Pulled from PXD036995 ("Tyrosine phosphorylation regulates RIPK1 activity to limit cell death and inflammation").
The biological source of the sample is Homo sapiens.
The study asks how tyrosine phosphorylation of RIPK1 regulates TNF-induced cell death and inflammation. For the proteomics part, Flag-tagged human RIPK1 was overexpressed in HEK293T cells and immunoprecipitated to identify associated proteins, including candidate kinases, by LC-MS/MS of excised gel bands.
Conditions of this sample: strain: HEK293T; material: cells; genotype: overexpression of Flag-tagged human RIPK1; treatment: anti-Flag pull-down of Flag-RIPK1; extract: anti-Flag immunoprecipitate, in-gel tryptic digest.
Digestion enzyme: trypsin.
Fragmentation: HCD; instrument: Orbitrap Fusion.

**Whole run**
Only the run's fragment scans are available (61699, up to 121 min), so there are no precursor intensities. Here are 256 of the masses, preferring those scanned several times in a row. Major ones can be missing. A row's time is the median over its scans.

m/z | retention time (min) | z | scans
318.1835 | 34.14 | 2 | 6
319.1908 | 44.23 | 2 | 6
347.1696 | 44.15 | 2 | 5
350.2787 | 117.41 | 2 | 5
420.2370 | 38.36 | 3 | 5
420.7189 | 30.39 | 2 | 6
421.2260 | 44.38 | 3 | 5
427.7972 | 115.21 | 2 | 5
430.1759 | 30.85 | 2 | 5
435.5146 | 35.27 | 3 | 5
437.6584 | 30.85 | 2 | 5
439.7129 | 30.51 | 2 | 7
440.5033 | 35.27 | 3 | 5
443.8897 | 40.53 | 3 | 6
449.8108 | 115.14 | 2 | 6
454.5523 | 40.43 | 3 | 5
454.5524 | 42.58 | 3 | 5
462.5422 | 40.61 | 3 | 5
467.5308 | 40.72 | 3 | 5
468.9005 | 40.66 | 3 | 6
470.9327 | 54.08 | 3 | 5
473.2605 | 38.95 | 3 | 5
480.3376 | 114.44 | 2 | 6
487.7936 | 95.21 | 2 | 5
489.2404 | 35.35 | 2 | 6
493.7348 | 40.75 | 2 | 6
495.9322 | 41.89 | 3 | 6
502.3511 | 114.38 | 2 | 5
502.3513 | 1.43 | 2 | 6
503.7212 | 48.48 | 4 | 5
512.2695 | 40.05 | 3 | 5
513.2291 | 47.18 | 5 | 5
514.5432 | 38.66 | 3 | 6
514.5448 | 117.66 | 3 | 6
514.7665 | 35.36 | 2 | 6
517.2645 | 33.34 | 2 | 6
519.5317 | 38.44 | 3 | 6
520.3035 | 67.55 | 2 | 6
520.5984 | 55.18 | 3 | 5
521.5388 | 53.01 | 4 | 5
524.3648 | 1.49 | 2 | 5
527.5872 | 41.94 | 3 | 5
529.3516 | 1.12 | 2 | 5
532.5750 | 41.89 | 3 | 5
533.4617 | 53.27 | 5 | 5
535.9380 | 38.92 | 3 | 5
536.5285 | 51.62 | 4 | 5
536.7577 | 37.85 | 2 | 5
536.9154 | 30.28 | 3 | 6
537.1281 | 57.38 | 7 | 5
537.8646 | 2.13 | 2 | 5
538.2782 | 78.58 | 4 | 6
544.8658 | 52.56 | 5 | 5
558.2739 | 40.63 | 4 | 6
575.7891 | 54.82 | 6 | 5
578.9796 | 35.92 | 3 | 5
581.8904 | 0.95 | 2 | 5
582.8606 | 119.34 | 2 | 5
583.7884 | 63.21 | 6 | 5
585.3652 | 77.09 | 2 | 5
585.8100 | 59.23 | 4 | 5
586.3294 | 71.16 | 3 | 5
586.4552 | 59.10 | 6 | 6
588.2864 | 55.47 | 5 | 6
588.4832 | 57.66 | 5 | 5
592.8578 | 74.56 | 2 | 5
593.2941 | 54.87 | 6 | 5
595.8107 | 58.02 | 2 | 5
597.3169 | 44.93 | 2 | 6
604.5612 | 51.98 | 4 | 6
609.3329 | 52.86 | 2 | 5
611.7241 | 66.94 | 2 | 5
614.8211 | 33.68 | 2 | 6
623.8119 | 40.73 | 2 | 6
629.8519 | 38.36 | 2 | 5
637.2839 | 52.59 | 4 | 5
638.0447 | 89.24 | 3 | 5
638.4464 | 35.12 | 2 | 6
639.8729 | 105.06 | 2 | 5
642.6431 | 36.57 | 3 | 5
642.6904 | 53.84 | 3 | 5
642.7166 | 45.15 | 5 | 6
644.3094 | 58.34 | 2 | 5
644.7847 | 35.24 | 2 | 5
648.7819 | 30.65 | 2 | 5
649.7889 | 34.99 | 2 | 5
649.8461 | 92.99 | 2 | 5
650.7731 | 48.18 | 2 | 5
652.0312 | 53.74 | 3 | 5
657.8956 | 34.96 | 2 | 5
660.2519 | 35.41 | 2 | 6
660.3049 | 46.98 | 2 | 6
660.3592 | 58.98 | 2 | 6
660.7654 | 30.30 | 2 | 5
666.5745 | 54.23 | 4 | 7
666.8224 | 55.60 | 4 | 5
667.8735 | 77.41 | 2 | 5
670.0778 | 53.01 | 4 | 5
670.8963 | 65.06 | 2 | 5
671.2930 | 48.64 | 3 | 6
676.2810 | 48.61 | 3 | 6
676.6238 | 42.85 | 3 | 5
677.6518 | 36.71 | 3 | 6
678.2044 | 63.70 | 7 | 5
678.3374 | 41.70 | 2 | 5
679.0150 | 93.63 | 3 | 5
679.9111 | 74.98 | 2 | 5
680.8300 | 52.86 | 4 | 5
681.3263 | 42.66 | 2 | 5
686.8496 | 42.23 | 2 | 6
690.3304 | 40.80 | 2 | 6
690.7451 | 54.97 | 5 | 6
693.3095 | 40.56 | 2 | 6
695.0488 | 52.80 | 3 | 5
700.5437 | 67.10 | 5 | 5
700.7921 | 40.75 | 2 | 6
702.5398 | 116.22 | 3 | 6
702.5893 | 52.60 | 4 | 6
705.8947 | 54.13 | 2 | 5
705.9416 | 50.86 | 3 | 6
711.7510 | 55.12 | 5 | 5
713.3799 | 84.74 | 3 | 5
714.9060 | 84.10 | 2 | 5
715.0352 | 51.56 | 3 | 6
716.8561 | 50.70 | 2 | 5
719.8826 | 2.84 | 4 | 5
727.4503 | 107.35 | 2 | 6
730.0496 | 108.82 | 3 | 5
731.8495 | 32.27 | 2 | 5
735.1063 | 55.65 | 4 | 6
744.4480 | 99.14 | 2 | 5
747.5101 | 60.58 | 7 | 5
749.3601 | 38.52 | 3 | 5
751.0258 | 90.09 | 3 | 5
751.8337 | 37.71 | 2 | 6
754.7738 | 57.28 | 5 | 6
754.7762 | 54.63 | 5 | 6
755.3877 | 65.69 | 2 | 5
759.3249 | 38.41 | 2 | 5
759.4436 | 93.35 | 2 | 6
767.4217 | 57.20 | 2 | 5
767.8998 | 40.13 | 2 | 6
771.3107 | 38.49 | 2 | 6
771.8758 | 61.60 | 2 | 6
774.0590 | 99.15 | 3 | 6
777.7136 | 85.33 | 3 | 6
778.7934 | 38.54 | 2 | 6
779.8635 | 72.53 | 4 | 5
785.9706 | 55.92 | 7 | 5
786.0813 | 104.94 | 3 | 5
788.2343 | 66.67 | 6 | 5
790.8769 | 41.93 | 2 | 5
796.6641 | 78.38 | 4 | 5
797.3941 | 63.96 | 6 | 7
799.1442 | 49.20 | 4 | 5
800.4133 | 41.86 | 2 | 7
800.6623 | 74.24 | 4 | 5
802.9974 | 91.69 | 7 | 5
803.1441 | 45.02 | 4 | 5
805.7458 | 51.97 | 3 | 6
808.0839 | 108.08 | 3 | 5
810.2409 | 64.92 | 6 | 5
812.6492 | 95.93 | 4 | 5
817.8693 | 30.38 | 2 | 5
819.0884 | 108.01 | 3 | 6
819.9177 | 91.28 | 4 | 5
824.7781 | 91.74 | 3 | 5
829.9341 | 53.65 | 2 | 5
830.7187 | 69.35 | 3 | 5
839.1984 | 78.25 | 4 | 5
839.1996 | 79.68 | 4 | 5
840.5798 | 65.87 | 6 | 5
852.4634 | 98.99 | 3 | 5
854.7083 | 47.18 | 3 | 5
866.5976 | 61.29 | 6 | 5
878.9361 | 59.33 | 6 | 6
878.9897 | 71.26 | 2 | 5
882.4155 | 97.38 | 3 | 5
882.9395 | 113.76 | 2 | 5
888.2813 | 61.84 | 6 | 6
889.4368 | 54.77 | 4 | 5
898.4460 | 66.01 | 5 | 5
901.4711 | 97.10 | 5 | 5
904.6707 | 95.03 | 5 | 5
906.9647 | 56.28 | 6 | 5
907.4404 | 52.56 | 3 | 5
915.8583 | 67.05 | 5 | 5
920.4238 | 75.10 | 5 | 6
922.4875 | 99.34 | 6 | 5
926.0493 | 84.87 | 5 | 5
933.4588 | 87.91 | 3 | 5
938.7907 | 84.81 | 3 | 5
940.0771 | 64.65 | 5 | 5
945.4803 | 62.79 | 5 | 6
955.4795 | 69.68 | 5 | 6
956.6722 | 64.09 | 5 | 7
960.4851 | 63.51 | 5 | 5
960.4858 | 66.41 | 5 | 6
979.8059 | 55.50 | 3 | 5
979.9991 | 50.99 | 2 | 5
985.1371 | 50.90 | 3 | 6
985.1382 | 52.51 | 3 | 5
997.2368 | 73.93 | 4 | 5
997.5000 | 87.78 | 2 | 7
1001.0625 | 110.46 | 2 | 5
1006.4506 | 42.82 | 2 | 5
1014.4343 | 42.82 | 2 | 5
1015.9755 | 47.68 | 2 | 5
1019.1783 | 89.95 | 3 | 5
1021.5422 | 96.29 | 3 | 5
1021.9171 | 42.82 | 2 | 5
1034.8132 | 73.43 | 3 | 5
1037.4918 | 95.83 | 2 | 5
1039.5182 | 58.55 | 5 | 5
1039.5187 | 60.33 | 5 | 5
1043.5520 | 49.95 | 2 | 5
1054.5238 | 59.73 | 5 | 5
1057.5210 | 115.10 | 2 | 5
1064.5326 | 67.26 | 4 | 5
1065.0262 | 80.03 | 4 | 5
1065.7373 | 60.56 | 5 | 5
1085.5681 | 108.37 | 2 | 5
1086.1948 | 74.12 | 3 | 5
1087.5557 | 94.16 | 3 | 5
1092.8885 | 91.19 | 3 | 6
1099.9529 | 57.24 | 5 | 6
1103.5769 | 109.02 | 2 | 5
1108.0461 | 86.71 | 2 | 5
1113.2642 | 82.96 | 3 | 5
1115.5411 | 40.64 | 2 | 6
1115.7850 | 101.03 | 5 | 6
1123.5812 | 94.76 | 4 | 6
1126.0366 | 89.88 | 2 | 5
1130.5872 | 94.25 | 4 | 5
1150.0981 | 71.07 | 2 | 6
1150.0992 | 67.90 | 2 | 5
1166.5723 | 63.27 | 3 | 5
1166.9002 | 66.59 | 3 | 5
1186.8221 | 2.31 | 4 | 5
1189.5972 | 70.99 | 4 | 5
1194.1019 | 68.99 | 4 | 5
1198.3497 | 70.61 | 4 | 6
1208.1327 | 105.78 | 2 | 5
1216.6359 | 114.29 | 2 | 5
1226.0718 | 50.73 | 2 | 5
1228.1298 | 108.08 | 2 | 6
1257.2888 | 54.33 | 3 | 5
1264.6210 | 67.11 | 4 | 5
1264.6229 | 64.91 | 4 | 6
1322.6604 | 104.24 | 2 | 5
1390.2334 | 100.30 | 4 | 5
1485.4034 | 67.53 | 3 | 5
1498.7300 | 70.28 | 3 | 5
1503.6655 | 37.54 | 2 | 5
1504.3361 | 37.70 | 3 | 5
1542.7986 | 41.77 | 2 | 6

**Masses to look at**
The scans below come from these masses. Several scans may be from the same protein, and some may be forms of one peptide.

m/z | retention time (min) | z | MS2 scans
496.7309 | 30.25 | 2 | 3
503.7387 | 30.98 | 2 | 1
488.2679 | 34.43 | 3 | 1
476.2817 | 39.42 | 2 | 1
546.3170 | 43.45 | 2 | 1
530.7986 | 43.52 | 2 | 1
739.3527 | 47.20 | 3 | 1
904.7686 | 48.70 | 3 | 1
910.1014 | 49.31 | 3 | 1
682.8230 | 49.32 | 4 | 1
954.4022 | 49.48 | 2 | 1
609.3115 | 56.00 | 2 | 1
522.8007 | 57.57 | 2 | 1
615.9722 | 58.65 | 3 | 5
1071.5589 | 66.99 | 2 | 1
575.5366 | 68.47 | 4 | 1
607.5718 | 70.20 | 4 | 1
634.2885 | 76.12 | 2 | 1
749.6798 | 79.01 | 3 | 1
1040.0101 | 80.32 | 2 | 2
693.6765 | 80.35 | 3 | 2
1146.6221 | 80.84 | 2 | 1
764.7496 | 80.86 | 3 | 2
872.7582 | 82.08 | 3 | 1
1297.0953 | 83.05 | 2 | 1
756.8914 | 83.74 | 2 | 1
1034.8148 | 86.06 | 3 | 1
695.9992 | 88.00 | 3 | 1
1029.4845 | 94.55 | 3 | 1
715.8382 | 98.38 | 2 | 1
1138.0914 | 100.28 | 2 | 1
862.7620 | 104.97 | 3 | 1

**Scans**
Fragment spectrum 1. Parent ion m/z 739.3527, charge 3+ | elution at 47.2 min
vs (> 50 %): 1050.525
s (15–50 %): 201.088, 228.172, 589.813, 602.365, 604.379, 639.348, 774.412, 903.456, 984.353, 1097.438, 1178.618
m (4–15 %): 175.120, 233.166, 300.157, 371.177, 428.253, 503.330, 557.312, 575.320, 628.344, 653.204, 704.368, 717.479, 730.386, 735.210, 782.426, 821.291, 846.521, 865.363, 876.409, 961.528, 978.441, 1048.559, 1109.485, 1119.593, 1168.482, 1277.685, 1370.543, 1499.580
Annotation: 503.33 is y4, 604.38 is y5 +T, 961.53 is y8 +DEI, 1048.56 is y9 +S, 1119.59 is y10 +A, 782.43 is y14²⁺, 653.20 is b5, 821.29 is b7 +PA, 984.35 is b8 +Y, 1097.44 is b9 +L, 1168.48 is b10 +A, 1370.54 is b12 +SD, 1499.58 is b13 +E
Best candidate: C(+57.02)N(-17.03)EEHPAYLASDEITTVRK - 0.70; or something else - 0.30

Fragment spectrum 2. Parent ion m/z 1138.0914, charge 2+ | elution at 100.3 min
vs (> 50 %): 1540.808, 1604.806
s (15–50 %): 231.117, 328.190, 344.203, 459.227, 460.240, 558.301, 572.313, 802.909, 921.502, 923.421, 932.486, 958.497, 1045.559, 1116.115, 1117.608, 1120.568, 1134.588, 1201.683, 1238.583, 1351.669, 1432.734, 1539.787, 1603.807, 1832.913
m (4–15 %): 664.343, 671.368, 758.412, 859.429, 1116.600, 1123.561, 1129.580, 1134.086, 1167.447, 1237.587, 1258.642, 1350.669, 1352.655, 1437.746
Annotation: 460.24 is y4, 923.42 is y9, 1238.58 is y12 +N(+0.98)TV, 1351.67 is y13 +I, 1604.81 is y16 +PGV, 802.91 is y16²⁺, 859.43 is y17²⁺ +L, 1832.91 is y18 +D, 231.12 is b2 +MV, 344.20 is b3 +L, 558.30 is b5 +VD, 671.37 is b6 +L, 1540.81 is b15, 958.50 is y10-CH4SO, 1432.73 is y14-H2O, 1129.58 is parent-NH3²⁺, 328.19 is internal LVD
Best candidate: MVLVDLPGVIN(+0.98)TVTSGM(+15.99)APDTK - 0.35; or MVLVDLPGVINTVTSGM(+15.99)APDTK via the M+1 peak - 0.10; or something else - 0.55
Deamidation and a 13C precursor both add about 1 Da.

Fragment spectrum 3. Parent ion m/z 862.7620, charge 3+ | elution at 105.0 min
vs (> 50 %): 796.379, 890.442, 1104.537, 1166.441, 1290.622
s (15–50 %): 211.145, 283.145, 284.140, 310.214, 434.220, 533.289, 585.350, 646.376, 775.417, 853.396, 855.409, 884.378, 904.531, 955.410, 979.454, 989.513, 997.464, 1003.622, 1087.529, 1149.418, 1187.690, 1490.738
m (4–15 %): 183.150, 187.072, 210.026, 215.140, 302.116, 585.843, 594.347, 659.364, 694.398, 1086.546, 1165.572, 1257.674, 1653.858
Annotation: 434.22 is y3 +C(+57.02)VR, 533.29 is y4 +V, 646.38 is y5 +L, 775.42 is y6 +E, 890.44 is y7 +D, 989.51 is y8 +V, 1104.54 is y9 +D, 1290.62 is y10 +W, 1490.74 is y12 +SL, 884.38 is b9, 997.46 is b10 +L, 979.45 is b10-H2O, 283.15 is a2, 187.07 is internal AD, 302.12 is internal WD
Best candidate: YFATGSADALVSLWDVDELVC(+57.02)VR - 0.99

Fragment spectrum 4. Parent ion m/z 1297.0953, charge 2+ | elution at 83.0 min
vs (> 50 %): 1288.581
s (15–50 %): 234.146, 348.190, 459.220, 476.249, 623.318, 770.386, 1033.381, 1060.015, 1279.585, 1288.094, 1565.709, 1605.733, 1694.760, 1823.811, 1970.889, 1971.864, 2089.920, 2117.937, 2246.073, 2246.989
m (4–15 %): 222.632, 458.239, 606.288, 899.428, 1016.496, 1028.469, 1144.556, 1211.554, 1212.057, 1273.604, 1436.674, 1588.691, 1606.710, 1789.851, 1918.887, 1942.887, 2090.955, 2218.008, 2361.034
Annotation: 234.15 is y2 +SK, 348.19 is y3 +N, 476.25 is y4 +Q, 623.32 is y5 +F, 770.39 is y6 +F, 899.43 is y7 +E, 1028.47 is y8 +E, 1605.73 is y12, 1789.85 is y14 +AI, 1918.89 is y15 +E, 1016.50 is y16²⁺ +I, 1060.02 is y17²⁺ +S, 1211.55 is y20²⁺ +SSE, 1144.56 is b11, 1273.60 is b12 +E, 1436.67 is b13 +Y, 1565.71 is b14 +E, 1694.76 is b15 +E, 1823.81 is b16 +E, 1970.89 is b17 +F, 2117.94 is b18 +F, 458.24 is y4-H2O, 459.22 is y4-NH3, 606.29 is y5-NH3, 1588.69 is y12-NH3, 1942.89 is a17, 1288.09 is parent-H2O²⁺, 1288.58 is parent-NH3²⁺, 1212.06 is y20²⁺+i
Best candidate: GNSSESIEAIREYEEEFFQNSK - 0.99

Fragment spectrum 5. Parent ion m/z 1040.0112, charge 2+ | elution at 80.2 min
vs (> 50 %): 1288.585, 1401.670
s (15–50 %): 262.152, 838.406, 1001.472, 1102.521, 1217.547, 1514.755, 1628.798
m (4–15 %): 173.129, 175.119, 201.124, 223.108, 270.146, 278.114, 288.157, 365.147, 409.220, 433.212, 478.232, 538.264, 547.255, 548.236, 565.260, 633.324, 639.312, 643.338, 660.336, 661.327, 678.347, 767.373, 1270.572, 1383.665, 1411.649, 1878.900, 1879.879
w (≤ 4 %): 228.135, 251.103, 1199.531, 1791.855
Annotation: 175.12 is y1 +R, 262.15 is y2 +S, 409.22 is y3 +F, 538.26 is y4 +E, 639.31 is y5 +T, 767.37 is y6 +Q, 838.41 is y7 +A, 1001.47 is y8 +Y, 1102.52 is y9 +T, 1217.55 is y10 +D, 1288.59 is y11 +A, 1401.67 is y12 +L, 1514.76 is y13 +I, 1628.80 is y14 +N, 1791.86 is y15 +Y, 1878.90 is y16 +S, 201.12 is b2 +TV, 288.16 is b3 +S, 565.26 is b5 +YN, 678.35 is b6 +I, 1199.53 is y10-H2O, 1270.57 is y11-H2O, 1383.67 is y12-H2O, 270.15 is b3-H2O, 433.21 is b4-H2O, 547.26 is b5-H2O, 548.24 is b5-NH3, 660.34 is b6-H2O, 661.33 is b6-NH3, 173.13 is a2, 223.11 is internal SY-CO, 228.14 is internal NI, 251.10 is internal SY, 278.11 is internal YN, 365.15 is internal SYN, 478.23 is internal SYNI
Best candidate: TVSYNILADTYAQTEFSR - 0.99

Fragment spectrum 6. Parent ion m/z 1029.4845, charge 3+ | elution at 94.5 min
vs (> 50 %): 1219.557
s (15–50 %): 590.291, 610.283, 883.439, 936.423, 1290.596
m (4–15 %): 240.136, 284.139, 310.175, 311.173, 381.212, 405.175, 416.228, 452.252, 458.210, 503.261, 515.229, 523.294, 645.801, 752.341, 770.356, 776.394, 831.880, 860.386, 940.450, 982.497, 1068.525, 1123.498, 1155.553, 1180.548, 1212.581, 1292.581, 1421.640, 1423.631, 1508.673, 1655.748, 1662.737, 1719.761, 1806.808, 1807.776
Annotation: 416.23 is y4, 503.26 is y5 +S, 590.29 is y6 +S, 776.39 is y8 +SV, 936.42 is y9 +C(+57.02), 1219.56 is y11 +PW, 610.28 is y11²⁺, 1290.60 is y12 +A, 645.80 is y12²⁺, 1421.64 is y13 +M, 1508.67 is y14 +S, 1662.74 is y16 +PG, 831.88 is y16²⁺, 1719.76 is y17 +G, 860.39 is y17²⁺, 1806.81 is y18 +S, 1180.55 is y24²⁺, 310.18 is b3 +(+42.01)-AVP, 381.21 is b4 +A, 452.25 is b5 +A, 523.29 is b6 +A, 1123.50 is y23-NH3²⁺, 240.14 is internal PAA, 284.14 is internal PW, 311.17 is internal PAAA, 458.21 is internal PAAAM(+15.99), 515.23 is internal PAAAM(+15.99)G
Best candidate: (+42.01)-AVPAAAM(+15.99)GPSALGQSGPGSMAPWC(+57.02)SVSSGPSR - 0.99

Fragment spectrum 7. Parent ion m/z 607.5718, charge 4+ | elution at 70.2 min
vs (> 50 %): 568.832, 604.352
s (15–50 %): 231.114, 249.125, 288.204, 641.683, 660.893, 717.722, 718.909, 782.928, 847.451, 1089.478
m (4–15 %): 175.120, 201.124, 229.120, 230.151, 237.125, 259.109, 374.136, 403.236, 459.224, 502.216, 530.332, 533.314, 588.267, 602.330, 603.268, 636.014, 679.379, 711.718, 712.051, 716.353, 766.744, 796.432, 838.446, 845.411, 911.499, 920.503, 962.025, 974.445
Annotation: 175.12 is y1 +R, 288.20 is y2 +L, 530.33 is y4 +IE, 796.43 is y6 +HE, 533.31 is y8²⁺ +LR, 568.83 is y9²⁺ +A, 604.35 is y10²⁺ +A, 403.24 is y10³⁺, 660.89 is y11²⁺ +L, 782.93 is y13²⁺ +ED, 847.45 is y14²⁺ +E, 911.50 is y15²⁺ +K, 962.03 is y16²⁺ +T, 641.68 is y16³⁺, 679.38 is y17³⁺ +L, 717.72 is y18³⁺ +D, 766.74 is y19³⁺ +F, 838.45 is y14-H2O²⁺, 259.11 is b2-H2O, 374.14 is b3-H2O, 588.27 is b5-H2O, 845.41 is b7-H2O, 974.45 is b8-H2O, 1089.48 is b9-H2O, 249.13 is a2, 201.12 is internal DL-CO, 229.12 is internal DL, 230.15 is internal TK, 502.22 is internal KEED
Best candidate: EFDLTKEEDLAALRHEIELR - 0.99

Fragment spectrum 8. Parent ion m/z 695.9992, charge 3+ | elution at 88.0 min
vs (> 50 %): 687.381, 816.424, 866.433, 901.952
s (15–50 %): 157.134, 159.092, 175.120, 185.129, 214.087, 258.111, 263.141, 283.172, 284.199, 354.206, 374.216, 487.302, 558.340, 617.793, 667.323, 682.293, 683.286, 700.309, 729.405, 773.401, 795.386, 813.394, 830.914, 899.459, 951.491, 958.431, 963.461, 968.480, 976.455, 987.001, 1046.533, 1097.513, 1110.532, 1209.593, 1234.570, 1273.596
Annotation: 175.12 is y1 +R, 374.22 is y3 +QA, 487.30 is y4 +L, 558.34 is y5 +A, 687.38 is y6 +E, 816.42 is y7 +E, 963.46 is y8 +M(+15.99), 1110.53 is y9 +F, 1273.60 is y10 +Y, 700.31 is b6, 813.39 is b7 +I, 976.46 is b8 +Y, 899.46 is y8-CH4SO, 1046.53 is y9-CH4SO, 1209.59 is y10-CH4SO, 682.29 is b6-H2O, 683.29 is b6-NH3, 795.39 is b7-H2O, 157.13 is internal AI-CO, 185.13 is internal AI, 258.11 is internal DAA, 159.09 is imm. W
Best candidate: QQWDAAIYFM(+15.99)EEALQAR - 0.99

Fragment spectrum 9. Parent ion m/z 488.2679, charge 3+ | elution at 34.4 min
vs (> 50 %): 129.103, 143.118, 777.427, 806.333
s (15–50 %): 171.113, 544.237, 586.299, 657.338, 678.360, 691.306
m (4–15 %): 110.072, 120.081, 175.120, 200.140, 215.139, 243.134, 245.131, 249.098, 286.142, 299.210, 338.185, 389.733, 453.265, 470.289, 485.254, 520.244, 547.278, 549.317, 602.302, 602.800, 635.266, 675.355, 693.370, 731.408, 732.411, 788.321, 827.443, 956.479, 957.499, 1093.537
Annotation: 175.12 is y1 +R, 338.19 is y2 +Y, 485.25 is y3 +F, 243.13 is y3²⁺, 586.30 is y4 +T, 657.34 is y5 +A, 827.44 is y7 +GL, 956.48 is y8 +E, 1093.54 is y9 +H, 547.28 is y9²⁺, 675.36 is y11²⁺ +KQ, 693.37 is b6, 602.30 is y10-H2O²⁺, 602.80 is y10-NH3²⁺, 110.07 is imm. H, 120.08 is imm. F
Best candidate: IKQHEGLATFYR - 0.99
Looks chimeric with: AKVEFNIR (2+), giving 200.14 is b2, 299.21 is b3, 549.32 is y4, 678.36 is y5, 777.43 is y6

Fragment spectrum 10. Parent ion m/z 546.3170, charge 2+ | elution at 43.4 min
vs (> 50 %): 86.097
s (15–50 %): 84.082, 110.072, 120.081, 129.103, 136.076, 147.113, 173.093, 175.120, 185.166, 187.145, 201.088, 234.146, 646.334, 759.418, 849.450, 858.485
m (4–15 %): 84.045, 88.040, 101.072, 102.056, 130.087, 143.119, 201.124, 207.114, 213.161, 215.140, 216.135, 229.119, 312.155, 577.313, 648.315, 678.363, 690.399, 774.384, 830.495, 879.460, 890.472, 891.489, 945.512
Annotation: 147.11 is y1 +K, 234.15 is y2 +S, 646.33 is b5, 759.42 is b6 +L, 858.49 is b7 +V, 945.51 is b8 +S, 129.10 is y1-H2O, 130.09 is y1-NH3, 216.14 is y2-H2O, 215.14 is y4-NH3²⁺, 830.50 is a7, 185.17 is internal LV-CO, 201.12 is internal ID-CO, 213.16 is internal LV, 229.12 is internal ID, 84.08 is imm. K-NH3, 86.10 is imm. L/I, 88.04 is imm. D, 120.08 is imm. F
Best candidate: RFNIDLVSK - 0.99

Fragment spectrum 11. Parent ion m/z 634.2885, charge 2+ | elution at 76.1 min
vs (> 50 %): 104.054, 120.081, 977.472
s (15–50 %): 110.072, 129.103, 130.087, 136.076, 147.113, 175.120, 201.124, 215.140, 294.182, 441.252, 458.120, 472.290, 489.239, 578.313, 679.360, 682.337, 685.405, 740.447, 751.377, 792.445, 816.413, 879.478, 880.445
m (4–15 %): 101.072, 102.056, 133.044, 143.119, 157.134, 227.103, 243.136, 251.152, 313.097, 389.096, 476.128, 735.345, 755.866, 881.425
Annotation: 147.11 is y1 +K, 294.18 is y2 +F, 441.25 is y3 +F, 578.31 is y4 +H, 679.36 is y5 +T, 792.45 is y6 +L, 879.48 is y7 +S, 389.10 is b3 +C(+57.02)N(-17.03)M, 476.13 is b4 +S, 129.10 is y1-H2O, 130.09 is y1-NH3, 458.12 is b4-H2O, 133.04 is a1, 201.12 is internal SL, 215.14 is internal LT, 104.05 is imm. M, 110.07 is imm. H, 120.08 is imm. F
Best candidate: C(+57.02)N(-17.03)MSLTHFFK - 0.70; or something else - 0.30

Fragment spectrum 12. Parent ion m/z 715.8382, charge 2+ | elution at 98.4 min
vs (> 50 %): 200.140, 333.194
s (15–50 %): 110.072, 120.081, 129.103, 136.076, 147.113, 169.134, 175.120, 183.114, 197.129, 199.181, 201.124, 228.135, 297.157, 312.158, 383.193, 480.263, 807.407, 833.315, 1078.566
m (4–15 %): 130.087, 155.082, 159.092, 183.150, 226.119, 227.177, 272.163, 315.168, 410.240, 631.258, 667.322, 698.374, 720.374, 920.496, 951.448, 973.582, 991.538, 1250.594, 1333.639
Annotation: 147.11 is y1 +K, 333.19 is y2 +W, 480.26 is y3 +F, 631.26 is y4 +C(+47.98), 833.32 is y6 +SD, 228.14 is b2 +NL, 315.17 is b3 +S, 129.10 is y1-H2O, 130.09 is y1-NH3, 297.16 is b3-H2O, 410.24 is b4-H2O, 200.14 is a2, 183.11 is internal LS-H2O, 201.12 is internal LS, 272.16 is internal SLA, 120.08 is imm. F, 159.09 is imm. W
Best candidate: NLSLAVSDC(+47.98)FWK - 0.90

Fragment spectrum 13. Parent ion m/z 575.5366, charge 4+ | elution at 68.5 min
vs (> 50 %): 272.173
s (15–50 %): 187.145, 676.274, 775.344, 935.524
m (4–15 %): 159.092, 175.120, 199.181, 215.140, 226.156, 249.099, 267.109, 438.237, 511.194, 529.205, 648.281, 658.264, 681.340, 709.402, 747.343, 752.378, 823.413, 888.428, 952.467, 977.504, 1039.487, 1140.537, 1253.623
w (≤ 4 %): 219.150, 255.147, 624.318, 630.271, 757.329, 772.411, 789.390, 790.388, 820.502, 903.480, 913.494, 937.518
Annotation: 175.12 is y1 +R, 272.17 is y2 +P, 709.40 is y6, 267.11 is b2 +EH, 529.21 is b4 +FD, 676.27 is b5 +F, 775.34 is b6 +V, 888.43 is b7 +L, 255.15 is y2-NH3, 249.10 is b2-H2O, 511.19 is b4-H2O, 658.26 is b5-H2O, 757.33 is b6-H2O, 648.28 is a5, 747.34 is a6, 187.15 is internal LT-CO, 215.14 is internal LT, 226.16 is internal PK, 438.24 is internal PKPD, 159.09 is imm. W
Best candidate: EHFDFVLTSEAAGWPKPDPR - 0.90

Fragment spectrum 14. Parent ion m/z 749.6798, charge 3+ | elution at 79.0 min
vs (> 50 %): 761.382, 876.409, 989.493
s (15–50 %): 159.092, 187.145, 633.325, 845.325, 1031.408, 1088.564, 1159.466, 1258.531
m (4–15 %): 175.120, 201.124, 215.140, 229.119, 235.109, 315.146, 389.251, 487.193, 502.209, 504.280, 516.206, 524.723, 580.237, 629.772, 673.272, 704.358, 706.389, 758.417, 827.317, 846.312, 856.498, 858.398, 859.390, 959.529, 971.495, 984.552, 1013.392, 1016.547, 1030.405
Annotation: 175.12 is y1 +R, 389.25 is y3 +TL, 504.28 is y4 +D, 633.33 is y5 +E, 704.36 is y6 +A, 761.38 is y7 +G, 876.41 is y8 +D, 989.49 is y9 +L, 1088.56 is y10 +V, 487.19 is b4, 845.33 is b7 +PC(+57.02)T, 1031.41 is b8 +W, 516.21 is b8²⁺, 1159.47 is b9 +Q, 580.24 is b9²⁺, 1258.53 is b10 +V, 629.77 is b10²⁺, 858.40 is y8-H2O, 859.39 is y8-NH3, 971.50 is y9-H2O, 827.32 is b7-H2O, 1013.39 is b8-H2O, 235.11 is a2, 187.15 is internal TL-CO, 201.12 is internal LD-CO, 215.14 is internal TL, 229.12 is internal LD, 315.15 is internal WQ, 159.09 is imm. W
Best candidate: DFSHPC(+57.02)TWQVLDGAEDTLR - 0.99

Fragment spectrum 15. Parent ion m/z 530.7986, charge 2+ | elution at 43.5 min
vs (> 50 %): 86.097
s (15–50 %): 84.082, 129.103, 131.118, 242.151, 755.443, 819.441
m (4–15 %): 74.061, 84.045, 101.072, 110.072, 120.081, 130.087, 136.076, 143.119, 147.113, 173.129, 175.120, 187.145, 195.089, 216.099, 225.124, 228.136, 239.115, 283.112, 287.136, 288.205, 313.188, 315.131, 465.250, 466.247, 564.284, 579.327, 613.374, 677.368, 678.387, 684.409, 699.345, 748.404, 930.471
Annotation: 175.12 is y1 +R, 288.21 is y2 +L, 564.28 is y4 +EM(+15.99), 677.37 is y5 +L, 748.40 is y6 +A, 819.44 is y7 +A, 242.15 is b2 +LQ, 313.19 is b3 +A, 613.37 is y5-CH4SO, 684.41 is y6-CH4SO, 755.44 is y7-CH4SO, 930.47 is y8-NH3, 465.25 is y8-H2O²⁺, 225.12 is b2-NH3, 84.05 is imm. E-H2O, 86.10 is imm. L/I, 101.07 is imm. Q
Best candidate: LQAALEM(+15.99)LR - 0.99

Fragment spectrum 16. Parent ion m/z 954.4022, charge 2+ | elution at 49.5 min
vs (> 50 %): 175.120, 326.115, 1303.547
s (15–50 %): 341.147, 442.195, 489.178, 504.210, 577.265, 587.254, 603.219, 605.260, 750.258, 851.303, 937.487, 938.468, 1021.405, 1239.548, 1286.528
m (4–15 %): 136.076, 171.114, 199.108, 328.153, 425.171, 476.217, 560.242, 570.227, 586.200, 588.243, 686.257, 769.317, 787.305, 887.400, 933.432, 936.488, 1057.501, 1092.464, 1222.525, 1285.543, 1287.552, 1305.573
Annotation: 175.12 is y1 +R, 326.12 is y2 +C(+47.98), 489.18 is y3 +Y, 603.22 is y4 +N, 750.26 is y5 +M(+15.99), 851.30 is y6 +T, 1021.41 is y8 +GL, 1092.46 is y9 +A, 1303.55 is y11 +PN, 199.11 is b2 +TP, 328.15 is b3 +E, 442.20 is b4 +N, 605.26 is b5 +Y, 887.40 is b8 +PNA, 1057.50 is b10 +GL, 1305.57 is b12 +TM(+15.99), 586.20 is y4-NH3, 686.26 is y5-CH4SO, 787.31 is y6-CH4SO, 1239.55 is y11-CH4SO, 1285.54 is y11-H2O, 1286.53 is y11-NH3, 425.17 is b4-NH3, 587.25 is b5-H2O, 1287.55 is b12-H2O, 171.11 is a2, 577.27 is a5, 341.15 is internal PEN, 476.22 is internal LTM(+15.99)N, 504.21 is internal PENY, 136.08 is imm. Y
Best candidate: TPENYPNAGLTM(+15.99)NYC(+47.98)R - 0.90

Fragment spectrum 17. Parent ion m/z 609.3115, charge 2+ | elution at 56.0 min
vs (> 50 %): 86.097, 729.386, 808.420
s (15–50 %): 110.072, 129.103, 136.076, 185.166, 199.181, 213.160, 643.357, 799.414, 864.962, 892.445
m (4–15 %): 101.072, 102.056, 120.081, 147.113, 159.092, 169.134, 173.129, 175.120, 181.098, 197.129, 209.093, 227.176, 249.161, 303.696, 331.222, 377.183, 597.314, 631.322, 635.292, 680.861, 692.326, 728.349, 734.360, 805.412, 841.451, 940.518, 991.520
Annotation: 147.11 is y1 +K, 692.33 is y5, 805.41 is y6 +L, 892.45 is y7 +S, 991.52 is y8 +V, 129.10 is y1-H2O, 209.09 is b2-H2O, 102.06 is a1, 86.10 is imm. L/I, 159.09 is imm. W
Best candidate: EPVSLEEWTK - 0.99

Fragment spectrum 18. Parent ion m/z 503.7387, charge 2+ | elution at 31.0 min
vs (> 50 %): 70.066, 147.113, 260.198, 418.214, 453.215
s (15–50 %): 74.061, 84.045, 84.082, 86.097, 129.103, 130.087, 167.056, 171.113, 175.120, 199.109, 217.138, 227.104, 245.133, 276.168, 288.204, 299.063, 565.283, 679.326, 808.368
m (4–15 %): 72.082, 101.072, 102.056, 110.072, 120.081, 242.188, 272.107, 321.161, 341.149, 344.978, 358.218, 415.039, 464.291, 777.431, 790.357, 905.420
Annotation: 147.11 is y1 +K, 321.16 is y2 +C(+71.04), 418.21 is y3 +P, 565.28 is y4 +F, 679.33 is y5 +N, 808.37 is y6 +E, 905.42 is y7 +P, 453.22 is y7²⁺, 199.11 is b2 +TP, 129.10 is y1-H2O, 130.09 is y1-NH3, 790.36 is y6-H2O, 74.06 is a1, 171.11 is a2, 227.10 is internal PE, 272.11 is internal PC(+71.04), 341.15 is internal PEN, 70.07 is imm. P, 84.05 is imm. E-H2O, 84.08 is imm. K-NH3, 102.06 is imm. E, 120.08 is imm. F
Best candidate: TPENFPC(+71.04)K - 0.90

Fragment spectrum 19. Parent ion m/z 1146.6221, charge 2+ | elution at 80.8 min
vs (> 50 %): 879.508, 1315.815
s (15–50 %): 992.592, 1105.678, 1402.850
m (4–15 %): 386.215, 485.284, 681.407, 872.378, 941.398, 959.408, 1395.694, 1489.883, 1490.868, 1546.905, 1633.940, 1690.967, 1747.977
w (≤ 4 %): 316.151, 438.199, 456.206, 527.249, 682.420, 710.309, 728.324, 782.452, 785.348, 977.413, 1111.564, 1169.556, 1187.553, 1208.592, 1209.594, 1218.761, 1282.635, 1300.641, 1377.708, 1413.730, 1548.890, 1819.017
Annotation: 386.22 is y4, 485.28 is y5 +V, 681.41 is y7 +PV, 782.45 is y8 +T, 879.51 is y9 +P, 992.59 is y10 +L, 1105.68 is y11 +L, 1218.76 is y12 +I, 1315.82 is y13 +P, 1402.85 is y14 +S, 1489.88 is y15 +S, 1546.91 is y16 +G, 1633.94 is y17 +S, 1690.97 is y18 +G, 1747.98 is y19 +G, 1819.02 is y20 +A, 977.41 is b12, 1187.55 is b14 +PI, 1300.64 is b15 +L, 1413.73 is b16 +L, 456.21 is b5-H2O, 527.25 is b6-H2O, 728.32 is b9-H2O, 785.35 is b10-H2O, 872.38 is b11-H2O, 959.41 is b12-H2O, 1169.56 is b14-H2O, 1282.64 is b15-H2O, 316.15 is internal SLD
Best candidate: ASLDSAGGSGSSPILLPTPVVGGPR - 0.99

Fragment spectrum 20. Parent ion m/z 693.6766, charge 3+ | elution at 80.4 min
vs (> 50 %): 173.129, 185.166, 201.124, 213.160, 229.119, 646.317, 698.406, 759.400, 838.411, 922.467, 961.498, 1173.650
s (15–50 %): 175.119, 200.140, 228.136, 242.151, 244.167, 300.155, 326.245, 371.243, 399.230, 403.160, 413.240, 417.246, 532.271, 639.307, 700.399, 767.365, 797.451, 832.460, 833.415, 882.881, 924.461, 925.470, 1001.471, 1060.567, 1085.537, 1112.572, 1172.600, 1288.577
The same neutral mass as scan 5, at another charge and at about the same time. Shared peaks include scan 5's b2, y1, y5, y6, y7, y8 and y11.
Annotation: 175.12 is y1 +R, 639.31 is y5, 767.37 is y6 +Q, 838.41 is y7 +A, 1001.47 is y8 +Y, 1288.58 is y11 +ADT, 201.12 is b2 +TV, 173.13 is a2, 300.16 is internal LAD, 413.24 is internal ILAD
Best candidate: TVSYNILADTYAQTEFSR - 0.90

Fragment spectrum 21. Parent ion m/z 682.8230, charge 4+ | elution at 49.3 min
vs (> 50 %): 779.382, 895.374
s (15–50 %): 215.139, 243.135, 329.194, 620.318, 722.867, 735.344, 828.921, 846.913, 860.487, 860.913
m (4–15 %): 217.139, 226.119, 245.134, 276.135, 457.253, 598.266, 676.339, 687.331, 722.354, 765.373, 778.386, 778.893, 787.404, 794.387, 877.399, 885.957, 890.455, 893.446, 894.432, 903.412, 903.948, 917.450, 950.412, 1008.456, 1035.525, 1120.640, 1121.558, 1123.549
Annotation: 329.19 is y3 +GPR, 457.25 is y4 +Q, 620.32 is y5 +Y, 735.34 is y6 +D, 895.37 is y7 +C(+57.02), 1008.46 is y8 +L, 598.27 is b5, 794.39 is b7 +PV, 893.45 is b8 +V, 1035.53 is b10 +AA, 722.35 is b14²⁺, 779.38 is b15²⁺ +N, 860.91 is b16²⁺ +Y, 917.45 is b17²⁺ +L
Best candidate: LAHM(+15.99)EPVVAAHVGDNYLC(+57.02)DYQGPR - 0.99

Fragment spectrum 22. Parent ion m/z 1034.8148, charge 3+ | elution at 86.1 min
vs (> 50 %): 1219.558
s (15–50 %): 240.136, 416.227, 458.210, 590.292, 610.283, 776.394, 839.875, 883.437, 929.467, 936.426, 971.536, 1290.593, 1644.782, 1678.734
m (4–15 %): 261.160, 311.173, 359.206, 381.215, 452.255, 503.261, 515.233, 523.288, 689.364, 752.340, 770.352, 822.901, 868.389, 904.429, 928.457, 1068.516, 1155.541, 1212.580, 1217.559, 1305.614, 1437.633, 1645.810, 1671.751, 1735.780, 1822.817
Relative to scan 6, this peptide measures about 15.99 Da heavier. Recurring here: scan 6's y4, y5, y6, y8, y9, y11, y11²⁺ and y12. Shifted by that mass, divided by the ion's charge: that scan's y13 to 1437.63, y16 to 1678.73, y16²⁺ to 839.88, y17 to 1735.78, y17²⁺ to 868.39.
Annotation: 359.21 is y3 +PSR, 416.23 is y4 +G, 503.26 is y5 +S, 590.29 is y6 +S, 689.36 is y7 +V, 776.39 is y8 +S, 936.43 is y9 +C(+57.02), 1219.56 is y11 +PW, 610.28 is y11²⁺, 1290.59 is y12 +A, 1437.63 is y13 +M(+15.99), 1678.73 is y16 +PGS, 839.88 is y16²⁺, 1735.78 is y17 +G, 868.39 is y17²⁺, 381.22 is b4, 452.26 is b5 +A, 523.29 is b6 +A, 240.14 is internal PAA, 311.17 is internal PAAA, 458.21 is internal PAAAM(+15.99), 515.23 is internal PAAAM(+15.99)G
Best candidate: (+42.01)-AVPAAAM(+15.99)GPSALGQSGPGSM(+15.99)APWC(+57.02)SVSSGPSR - 0.99

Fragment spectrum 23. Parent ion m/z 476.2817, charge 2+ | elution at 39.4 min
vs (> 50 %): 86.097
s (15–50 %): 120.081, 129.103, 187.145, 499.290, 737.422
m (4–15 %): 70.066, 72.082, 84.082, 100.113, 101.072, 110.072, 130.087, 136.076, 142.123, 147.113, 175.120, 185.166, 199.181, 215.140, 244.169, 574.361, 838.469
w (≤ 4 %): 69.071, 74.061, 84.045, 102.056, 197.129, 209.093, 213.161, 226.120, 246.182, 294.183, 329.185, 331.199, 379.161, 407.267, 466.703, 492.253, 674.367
Annotation: 147.11 is y1 +K, 246.18 is y2 +V, 244.17 is y4²⁺ +QI, 574.36 is y5 +S, 737.42 is y6 +Y, 838.47 is y7 +T, 215.14 is b2 +IT, 129.10 is y1-H2O, 130.09 is y1-NH3, 197.13 is b2-H2O, 187.15 is a2, 185.17 is internal IV-CO, 213.16 is internal IV, 329.19 is internal SQI, 379.16 is internal YSQ, 72.08 is imm. V, 74.06 is imm. T, 84.05 is imm. Q-NH3, 84.08 is imm. K-NH3, 86.10 is imm. L/I, 101.07 is imm. Q, 136.08 is imm. Y
Best candidate: ITYSQIVK - 0.99

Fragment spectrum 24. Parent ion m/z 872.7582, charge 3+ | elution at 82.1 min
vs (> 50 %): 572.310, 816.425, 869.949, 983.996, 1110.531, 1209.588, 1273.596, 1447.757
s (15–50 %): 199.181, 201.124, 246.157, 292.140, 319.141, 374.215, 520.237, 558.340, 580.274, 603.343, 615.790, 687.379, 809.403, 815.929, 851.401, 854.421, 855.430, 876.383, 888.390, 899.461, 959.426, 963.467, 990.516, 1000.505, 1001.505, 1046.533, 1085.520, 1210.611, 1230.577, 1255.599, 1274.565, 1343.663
Compared with scan 8, this peptide measures about 530.28 Da heavier. Shared peaks include scan 8's y3, y5, y6, y7, y8, y9 and y10. Shifted by that mass: that scan's b6 to 1230.58 (b11 here), b7 to 1343.66 (b12 here).
Annotation: 246.16 is y2 +AR, 374.22 is y3 +Q, 558.34 is y5 +AL, 687.38 is y6 +E, 816.43 is y7 +E, 963.47 is y8 +M(+15.99), 1110.53 is y9 +F, 1273.60 is y10 +Y, 201.12 is b2 +SI, 580.27 is b10²⁺, 1230.58 is b11 +A, 615.79 is b11²⁺, 1343.66 is b12 +I, 899.46 is y8-CH4SO, 1046.53 is y9-CH4SO, 1209.59 is y10-CH4SO
Best candidate: SISDKQQWDAAIYFM(+15.99)EEALQAR - 0.99

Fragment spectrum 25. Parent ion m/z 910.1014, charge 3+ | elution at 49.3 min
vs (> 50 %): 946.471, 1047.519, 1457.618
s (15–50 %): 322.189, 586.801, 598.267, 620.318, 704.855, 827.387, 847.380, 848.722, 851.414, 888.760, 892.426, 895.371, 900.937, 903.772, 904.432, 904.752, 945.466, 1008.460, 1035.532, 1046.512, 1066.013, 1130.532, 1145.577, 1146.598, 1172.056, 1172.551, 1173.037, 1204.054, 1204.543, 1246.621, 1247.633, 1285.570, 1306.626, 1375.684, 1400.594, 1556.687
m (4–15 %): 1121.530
The same neutral mass as scan 21, in a different charge state and at about the same time. Recurring here: scan 21's b5, b10, y5, y7 and y8.
Annotation: 620.32 is y5, 895.37 is y7 +C(+57.02)D, 1008.46 is y8 +L, 1285.57 is y10 +NY, 1400.59 is y11 +D, 1457.62 is y12 +G, 1556.69 is y13 +V, 847.38 is y14²⁺ +H, 1066.01 is y19²⁺, 1130.53 is y20²⁺ +E, 1204.05 is y21²⁺ +M(+15.99), 848.72 is y22³⁺ +H, 322.19 is b3 +LAH, 598.27 is b5 +M(+15.99)E, 1035.53 is b10, 586.80 is b11²⁺ +H, 1121.53 is y20-H2O²⁺, 1172.06 is y21-CH4SO²⁺, 888.76 is parent-CH4SO³⁺, 904.43 is parent-NH3³⁺, 1172.55 is y21-CH4SO²⁺+i
Best candidate: LAHM(+15.99)EPVVAAHVGDNYLC(+57.02)DYQGPR - 0.90

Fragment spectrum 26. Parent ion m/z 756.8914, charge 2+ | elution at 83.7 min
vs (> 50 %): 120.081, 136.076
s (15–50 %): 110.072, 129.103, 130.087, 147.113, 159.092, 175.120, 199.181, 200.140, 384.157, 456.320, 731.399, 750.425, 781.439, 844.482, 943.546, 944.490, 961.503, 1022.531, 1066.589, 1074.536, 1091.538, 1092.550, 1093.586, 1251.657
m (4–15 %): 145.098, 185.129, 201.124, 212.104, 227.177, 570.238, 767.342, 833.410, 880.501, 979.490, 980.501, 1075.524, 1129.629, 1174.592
Annotation: 147.11 is y1 +K, 731.40 is y7, 844.48 is y8 +I, 943.55 is y9 +V, 1129.63 is y10 +W, 384.16 is b3 +YGY, 570.24 is b4 +W, 129.10 is y1-H2O, 130.09 is y1-NH3, 136.08 is imm. Y, 159.09 is imm. W
Best candidate: YGYWVIGLEEGVK - 0.90

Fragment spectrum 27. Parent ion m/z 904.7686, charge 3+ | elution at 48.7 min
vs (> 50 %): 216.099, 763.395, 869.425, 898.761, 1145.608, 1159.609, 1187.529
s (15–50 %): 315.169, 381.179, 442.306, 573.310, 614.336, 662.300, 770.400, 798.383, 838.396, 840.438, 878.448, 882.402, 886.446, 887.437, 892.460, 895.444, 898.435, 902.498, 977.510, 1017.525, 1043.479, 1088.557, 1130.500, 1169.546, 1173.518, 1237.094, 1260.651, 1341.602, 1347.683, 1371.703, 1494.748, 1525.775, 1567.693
Annotation: 442.31 is y4, 878.45 is y7 +FC(+57.02)E, 977.51 is y8 +V, 1145.61 is y10 +PA, 573.31 is y10²⁺, 1371.70 is y12 +PE, 1525.78 is y14 +PG, 763.40 is y14²⁺, 798.38 is b9, 869.43 is b10 +A, 1043.48 is b11 +C(+71.04), 1130.50 is b12 +S, 1187.53 is b13 +G, 1341.60 is b15 +PG, 1567.69 is b17 +PE, 662.30 is b15-H2O²⁺, 898.76 is parent-H2O³⁺, 216.10 is internal ASG, 381.18 is internal PGPE
Best candidate: SRPNASGGAAC(+71.04)SGPGPEPAVFC(+57.02)EPVVK - 0.35; or something else - 0.65

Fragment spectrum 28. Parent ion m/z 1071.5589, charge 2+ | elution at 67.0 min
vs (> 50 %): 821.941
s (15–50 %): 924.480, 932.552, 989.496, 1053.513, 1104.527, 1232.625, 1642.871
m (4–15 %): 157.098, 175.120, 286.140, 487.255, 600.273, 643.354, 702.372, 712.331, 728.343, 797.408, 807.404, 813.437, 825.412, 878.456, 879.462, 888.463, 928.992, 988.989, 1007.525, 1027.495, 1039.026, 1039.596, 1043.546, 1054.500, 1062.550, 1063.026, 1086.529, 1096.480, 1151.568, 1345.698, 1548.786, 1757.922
Annotation: 175.12 is y1 +R, 702.37 is y5, 989.50 is y7 +TW, 1104.53 is y8 +D, 1232.63 is y9 +K, 1345.70 is y10 +I, 1642.87 is y13 +PSL, 821.94 is y13²⁺, 1757.92 is y14 +D, 879.46 is y14²⁺, 928.99 is y15²⁺ +V, 157.10 is b2 +GV, 286.14 is b3 +E, 797.41 is b8, 1086.53 is y8-H2O, 813.44 is y13-NH3²⁺, 1062.55 is parent-H2O²⁺
Best candidate: GVEVDPSLIKDTWHQVYR - 0.99

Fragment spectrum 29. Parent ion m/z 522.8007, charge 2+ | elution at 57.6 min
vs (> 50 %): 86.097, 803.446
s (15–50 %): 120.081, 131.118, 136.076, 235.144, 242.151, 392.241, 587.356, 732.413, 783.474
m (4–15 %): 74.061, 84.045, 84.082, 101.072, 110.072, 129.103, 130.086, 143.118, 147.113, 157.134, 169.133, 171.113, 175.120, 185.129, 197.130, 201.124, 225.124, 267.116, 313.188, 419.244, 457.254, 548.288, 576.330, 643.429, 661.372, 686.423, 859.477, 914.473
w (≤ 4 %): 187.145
Against scan 15, this peptide measures about 16.00 Da lighter. Shared peaks include scan 15's b2, b3 and y1. Moved by the same mass: that scan's y4 to 548.29, y5 to 661.37, y6 to 732.41, y7 to 803.45.
Annotation: 175.12 is y1 +R, 419.24 is y3 +ML, 548.29 is y4 +E, 661.37 is y5 +L, 732.41 is y6 +A, 803.45 is y7 +A, 242.15 is b2 +LQ, 313.19 is b3 +A, 914.47 is y8-NH3, 457.25 is y8-H2O²⁺, 225.12 is b2-NH3, 157.13 is internal AL-CO, 185.13 is internal AL, 84.05 is imm. E-H2O, 86.10 is imm. L/I, 101.07 is imm. Q
Best candidate: LQAALEMLR - 0.99

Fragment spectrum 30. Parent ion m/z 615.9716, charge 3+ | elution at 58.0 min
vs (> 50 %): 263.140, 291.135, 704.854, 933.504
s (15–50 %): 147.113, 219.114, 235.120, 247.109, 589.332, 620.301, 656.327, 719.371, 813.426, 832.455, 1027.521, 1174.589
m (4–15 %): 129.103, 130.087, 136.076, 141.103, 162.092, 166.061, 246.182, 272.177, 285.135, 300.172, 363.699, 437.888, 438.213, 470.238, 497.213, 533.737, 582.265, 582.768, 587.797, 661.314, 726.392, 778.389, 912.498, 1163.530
Annotation: 147.11 is y1 +K, 1027.52 is y8, 1174.59 is y9 +F, 587.80 is y9²⁺, 129.10 is y1-H2O, 130.09 is y1-NH3, 219.11 is b4-NH3²⁺, 582.77 is b9-H2O²⁺, 136.08 is imm. Y
Best candidate: STKHW(+31.99)FSIYQM(+15.99)LEK - 0.35; or something else - 0.65

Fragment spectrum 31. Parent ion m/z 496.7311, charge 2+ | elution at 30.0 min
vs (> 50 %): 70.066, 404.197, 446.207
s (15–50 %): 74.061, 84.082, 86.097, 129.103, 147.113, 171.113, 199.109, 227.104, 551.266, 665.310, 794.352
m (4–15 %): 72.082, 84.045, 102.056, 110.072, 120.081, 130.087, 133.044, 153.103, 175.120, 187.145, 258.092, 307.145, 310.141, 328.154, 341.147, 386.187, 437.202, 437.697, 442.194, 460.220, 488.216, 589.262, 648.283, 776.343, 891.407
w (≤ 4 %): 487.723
Against scan 18, this peptide measures about 14.02 Da lighter. The peaks in common include that scan's b2 and y1. Shifted by that mass: that scan's y2 to 307.15, y3 to 404.20, y4 to 551.27, y5 to 665.31, y6 to 794.35.
Annotation: 147.11 is y1 +K, 307.15 is y2 +C(+57.02), 404.20 is y3 +P, 551.27 is y4 +F, 665.31 is y5 +N, 794.35 is y6 +E, 891.41 is y7 +P, 446.21 is y7²⁺, 199.11 is b2 +TP, 328.15 is b3 +E, 442.19 is b4 +N, 589.26 is b5 +F, 129.10 is y1-H2O, 130.09 is y1-NH3, 386.19 is y3-H2O, 648.28 is y5-NH3, 776.34 is y6-H2O, 437.20 is y7-H2O²⁺, 437.70 is y7-NH3²⁺, 310.14 is b3-H2O, 74.06 is a1, 171.11 is a2, 487.72 is parent-H2O²⁺, 488.22 is parent-NH3²⁺, 227.10 is internal PE, 258.09 is internal PC(+57.02), 341.15 is internal PEN, 70.07 is imm. P, 84.05 is imm. E-H2O, 84.08 is imm. K-NH3, 102.06 is imm. E, 120.08 is imm. F, 133.04 is imm. C(cam)
Best candidate: TPENFPC(+57.02)K - 0.99

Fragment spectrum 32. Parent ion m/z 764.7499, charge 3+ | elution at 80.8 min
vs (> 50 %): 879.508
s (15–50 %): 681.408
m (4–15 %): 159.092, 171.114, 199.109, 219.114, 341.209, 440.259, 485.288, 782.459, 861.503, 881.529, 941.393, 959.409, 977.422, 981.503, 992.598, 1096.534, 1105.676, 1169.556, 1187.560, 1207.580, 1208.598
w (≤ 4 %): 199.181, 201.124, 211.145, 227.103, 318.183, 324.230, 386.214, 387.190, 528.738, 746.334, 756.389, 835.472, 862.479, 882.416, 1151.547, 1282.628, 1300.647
The same neutral mass as scan 19, at another charge and at about the same time. The peaks in common include that scan's b15, y4, y5, y7, y8, y9, y10 and y11.
Annotation: 386.21 is y4, 485.29 is y5 +V, 681.41 is y7 +PV, 341.21 is y7²⁺, 782.46 is y8 +T, 879.51 is y9 +P, 440.26 is y9²⁺, 992.60 is y10 +L, 1105.68 is y11 +L, 387.19 is b4, 746.33 is b9, 977.42 is b12 +GSS, 1187.56 is b14 +PI, 1300.65 is b15 +L, 861.50 is y9-H2O, 862.48 is y9-NH3, 959.41 is b12-H2O, 1169.56 is b14-H2O, 1282.63 is b15-H2O, 171.11 is internal PT-CO, 199.11 is internal PT, 201.12 is internal SL, 211.15 is internal PI, 324.23 is internal PIL
Best candidate: ASLDSAGGSGSSPILLPTPVVGGPR - 0.90

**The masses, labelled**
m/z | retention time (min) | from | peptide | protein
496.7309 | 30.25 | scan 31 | TPENFPC(+57.02)K | PLG
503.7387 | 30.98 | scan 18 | TPENFPC(+71.04)K | PLG
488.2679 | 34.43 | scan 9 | IKQHEGLATFYR | PDE12
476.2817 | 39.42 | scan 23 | ITYSQIVK | CHML
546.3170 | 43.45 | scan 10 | RFNIDLVSK | CHML (or a close relative)
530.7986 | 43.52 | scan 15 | LQAALEM(+15.99)LR | TRIM5
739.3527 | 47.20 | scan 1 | C(+57.02)N(-17.03)EEHPAYLASDEITTVRK (uncertain) | OPA1, if the peptide is right
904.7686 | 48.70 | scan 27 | SRPNASGGAAC(+71.04)SGPGPEPAVFC(+57.02)EPVVK (only a guess) | PDE12, if the peptide is right
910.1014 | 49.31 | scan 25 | LAHM(+15.99)EPVVAAHVGDNYLC(+57.02)DYQGPR | HDHD3
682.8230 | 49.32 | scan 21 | LAHM(+15.99)EPVVAAHVGDNYLC(+57.02)DYQGPR | HDHD3
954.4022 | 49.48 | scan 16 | TPENYPNAGLTM(+15.99)NYC(+47.98)R | PLG
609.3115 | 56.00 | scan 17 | EPVSLEEWTK | TBC1D15
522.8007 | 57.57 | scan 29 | LQAALEMLR | TRIM5
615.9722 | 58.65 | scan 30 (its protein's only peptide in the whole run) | STKHW(+31.99)FSIYQM(+15.99)LEK (only a guess) | MDN1, if the peptide is right (rests on one peptide)
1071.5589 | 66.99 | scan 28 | GVEVDPSLIKDTWHQVYR | OPA1
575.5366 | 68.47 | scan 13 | EHFDFVLTSEAAGWPKPDPR | HDHD3
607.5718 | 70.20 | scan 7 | EFDLTKEEDLAALRHEIELR | OPA1
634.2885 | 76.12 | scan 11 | C(+57.02)N(-17.03)MSLTHFFK (uncertain) | PDE12, if the peptide is right
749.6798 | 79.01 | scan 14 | DFSHPC(+57.02)TWQVLDGAEDTLR | HDHD3
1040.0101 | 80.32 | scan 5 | TVSYNILADTYAQTEFSR | PDE12
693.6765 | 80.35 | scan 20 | TVSYNILADTYAQTEFSR | PDE12
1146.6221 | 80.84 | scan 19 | ASLDSAGGSGSSPILLPTPVVGGPR | RTKN
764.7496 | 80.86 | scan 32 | ASLDSAGGSGSSPILLPTPVVGGPR | RTKN
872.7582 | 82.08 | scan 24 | SISDKQQWDAAIYFM(+15.99)EEALQAR | OPA1
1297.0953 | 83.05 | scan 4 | GNSSESIEAIREYEEEFFQNSK | OPA1
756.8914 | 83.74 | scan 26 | YGYWVIGLEEGVK | TRIM5
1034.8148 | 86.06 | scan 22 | (+42.01)-AVPAAAM(+15.99)GPSALGQSGPGSM(+15.99)APWC(+57.02)SVSSGPSR | THOC3
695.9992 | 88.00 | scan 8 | QQWDAAIYFM(+15.99)EEALQAR | OPA1
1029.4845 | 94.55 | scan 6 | (+42.01)-AVPAAAM(+15.99)GPSALGQSGPGSMAPWC(+57.02)SVSSGPSR | THOC3
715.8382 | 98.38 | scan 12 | NLSLAVSDC(+47.98)FWK | OPA1
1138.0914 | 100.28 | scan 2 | MVLVDLPGVIN(+0.98)TVTSGM(+15.99)APDTK (only a guess) | OPA1, if the peptide is right
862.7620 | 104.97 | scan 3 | YFATGSADALVSLWDVDELVC(+57.02)VR | THOC3

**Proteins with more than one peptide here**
- Scans 3, 6 and 22: 2 peptides of THO complex subunit 3 (THOC3, Q96J01). These scans cover residues 2-33 and 238-260 of its 351 residues.
- Scans 4, 7, 8, 12, 24 and 28: 6 peptides of Dynamin-like GTPase OPA1, mitochondrial (OPA1, O60313). These scans cover residues 347-366, 506-527, 543-554, 734-755 and 825-842 of its 960 residues. Scans 1 and 2 may belong here too.
- Scans 5, 9 and 20: 2 peptides of 2',5'-phosphodiesterase 12 (PDE12, Q6L8Q7). These scans cover residues 297-314 and 376-387 of its 609 residues. Scans 11 and 27 may belong here too.
- Scans 10 and 23: 2 peptides of Rab proteins geranylgeranyltransferase component A 2 (CHML, P26374). These scans cover residues 217-224 and 228-236 of its 656 residues. 1 of the peptides could also come from a close relative.
- Scans 13, 14, 21 and 25: 3 peptides of Haloacid dehalogenase-like hydrolase domain-containing protein 3 (HDHD3, Q9BSH5). These scans cover residues 104-122, 152-171 and 179-202 of its 251 residues.
- Scans 15, 26 and 29: 2 peptides of Tripartite motif-containing protein 5 (TRIM5, Q9C035). These scans cover residues 142-150 and 397-409 of its 493 residues.
- Scans 16, 18 and 31: 2 peptides of Plasminogen (PLG, P00747). These scans cover residues 310-317 and 412-427 of its 810 residues.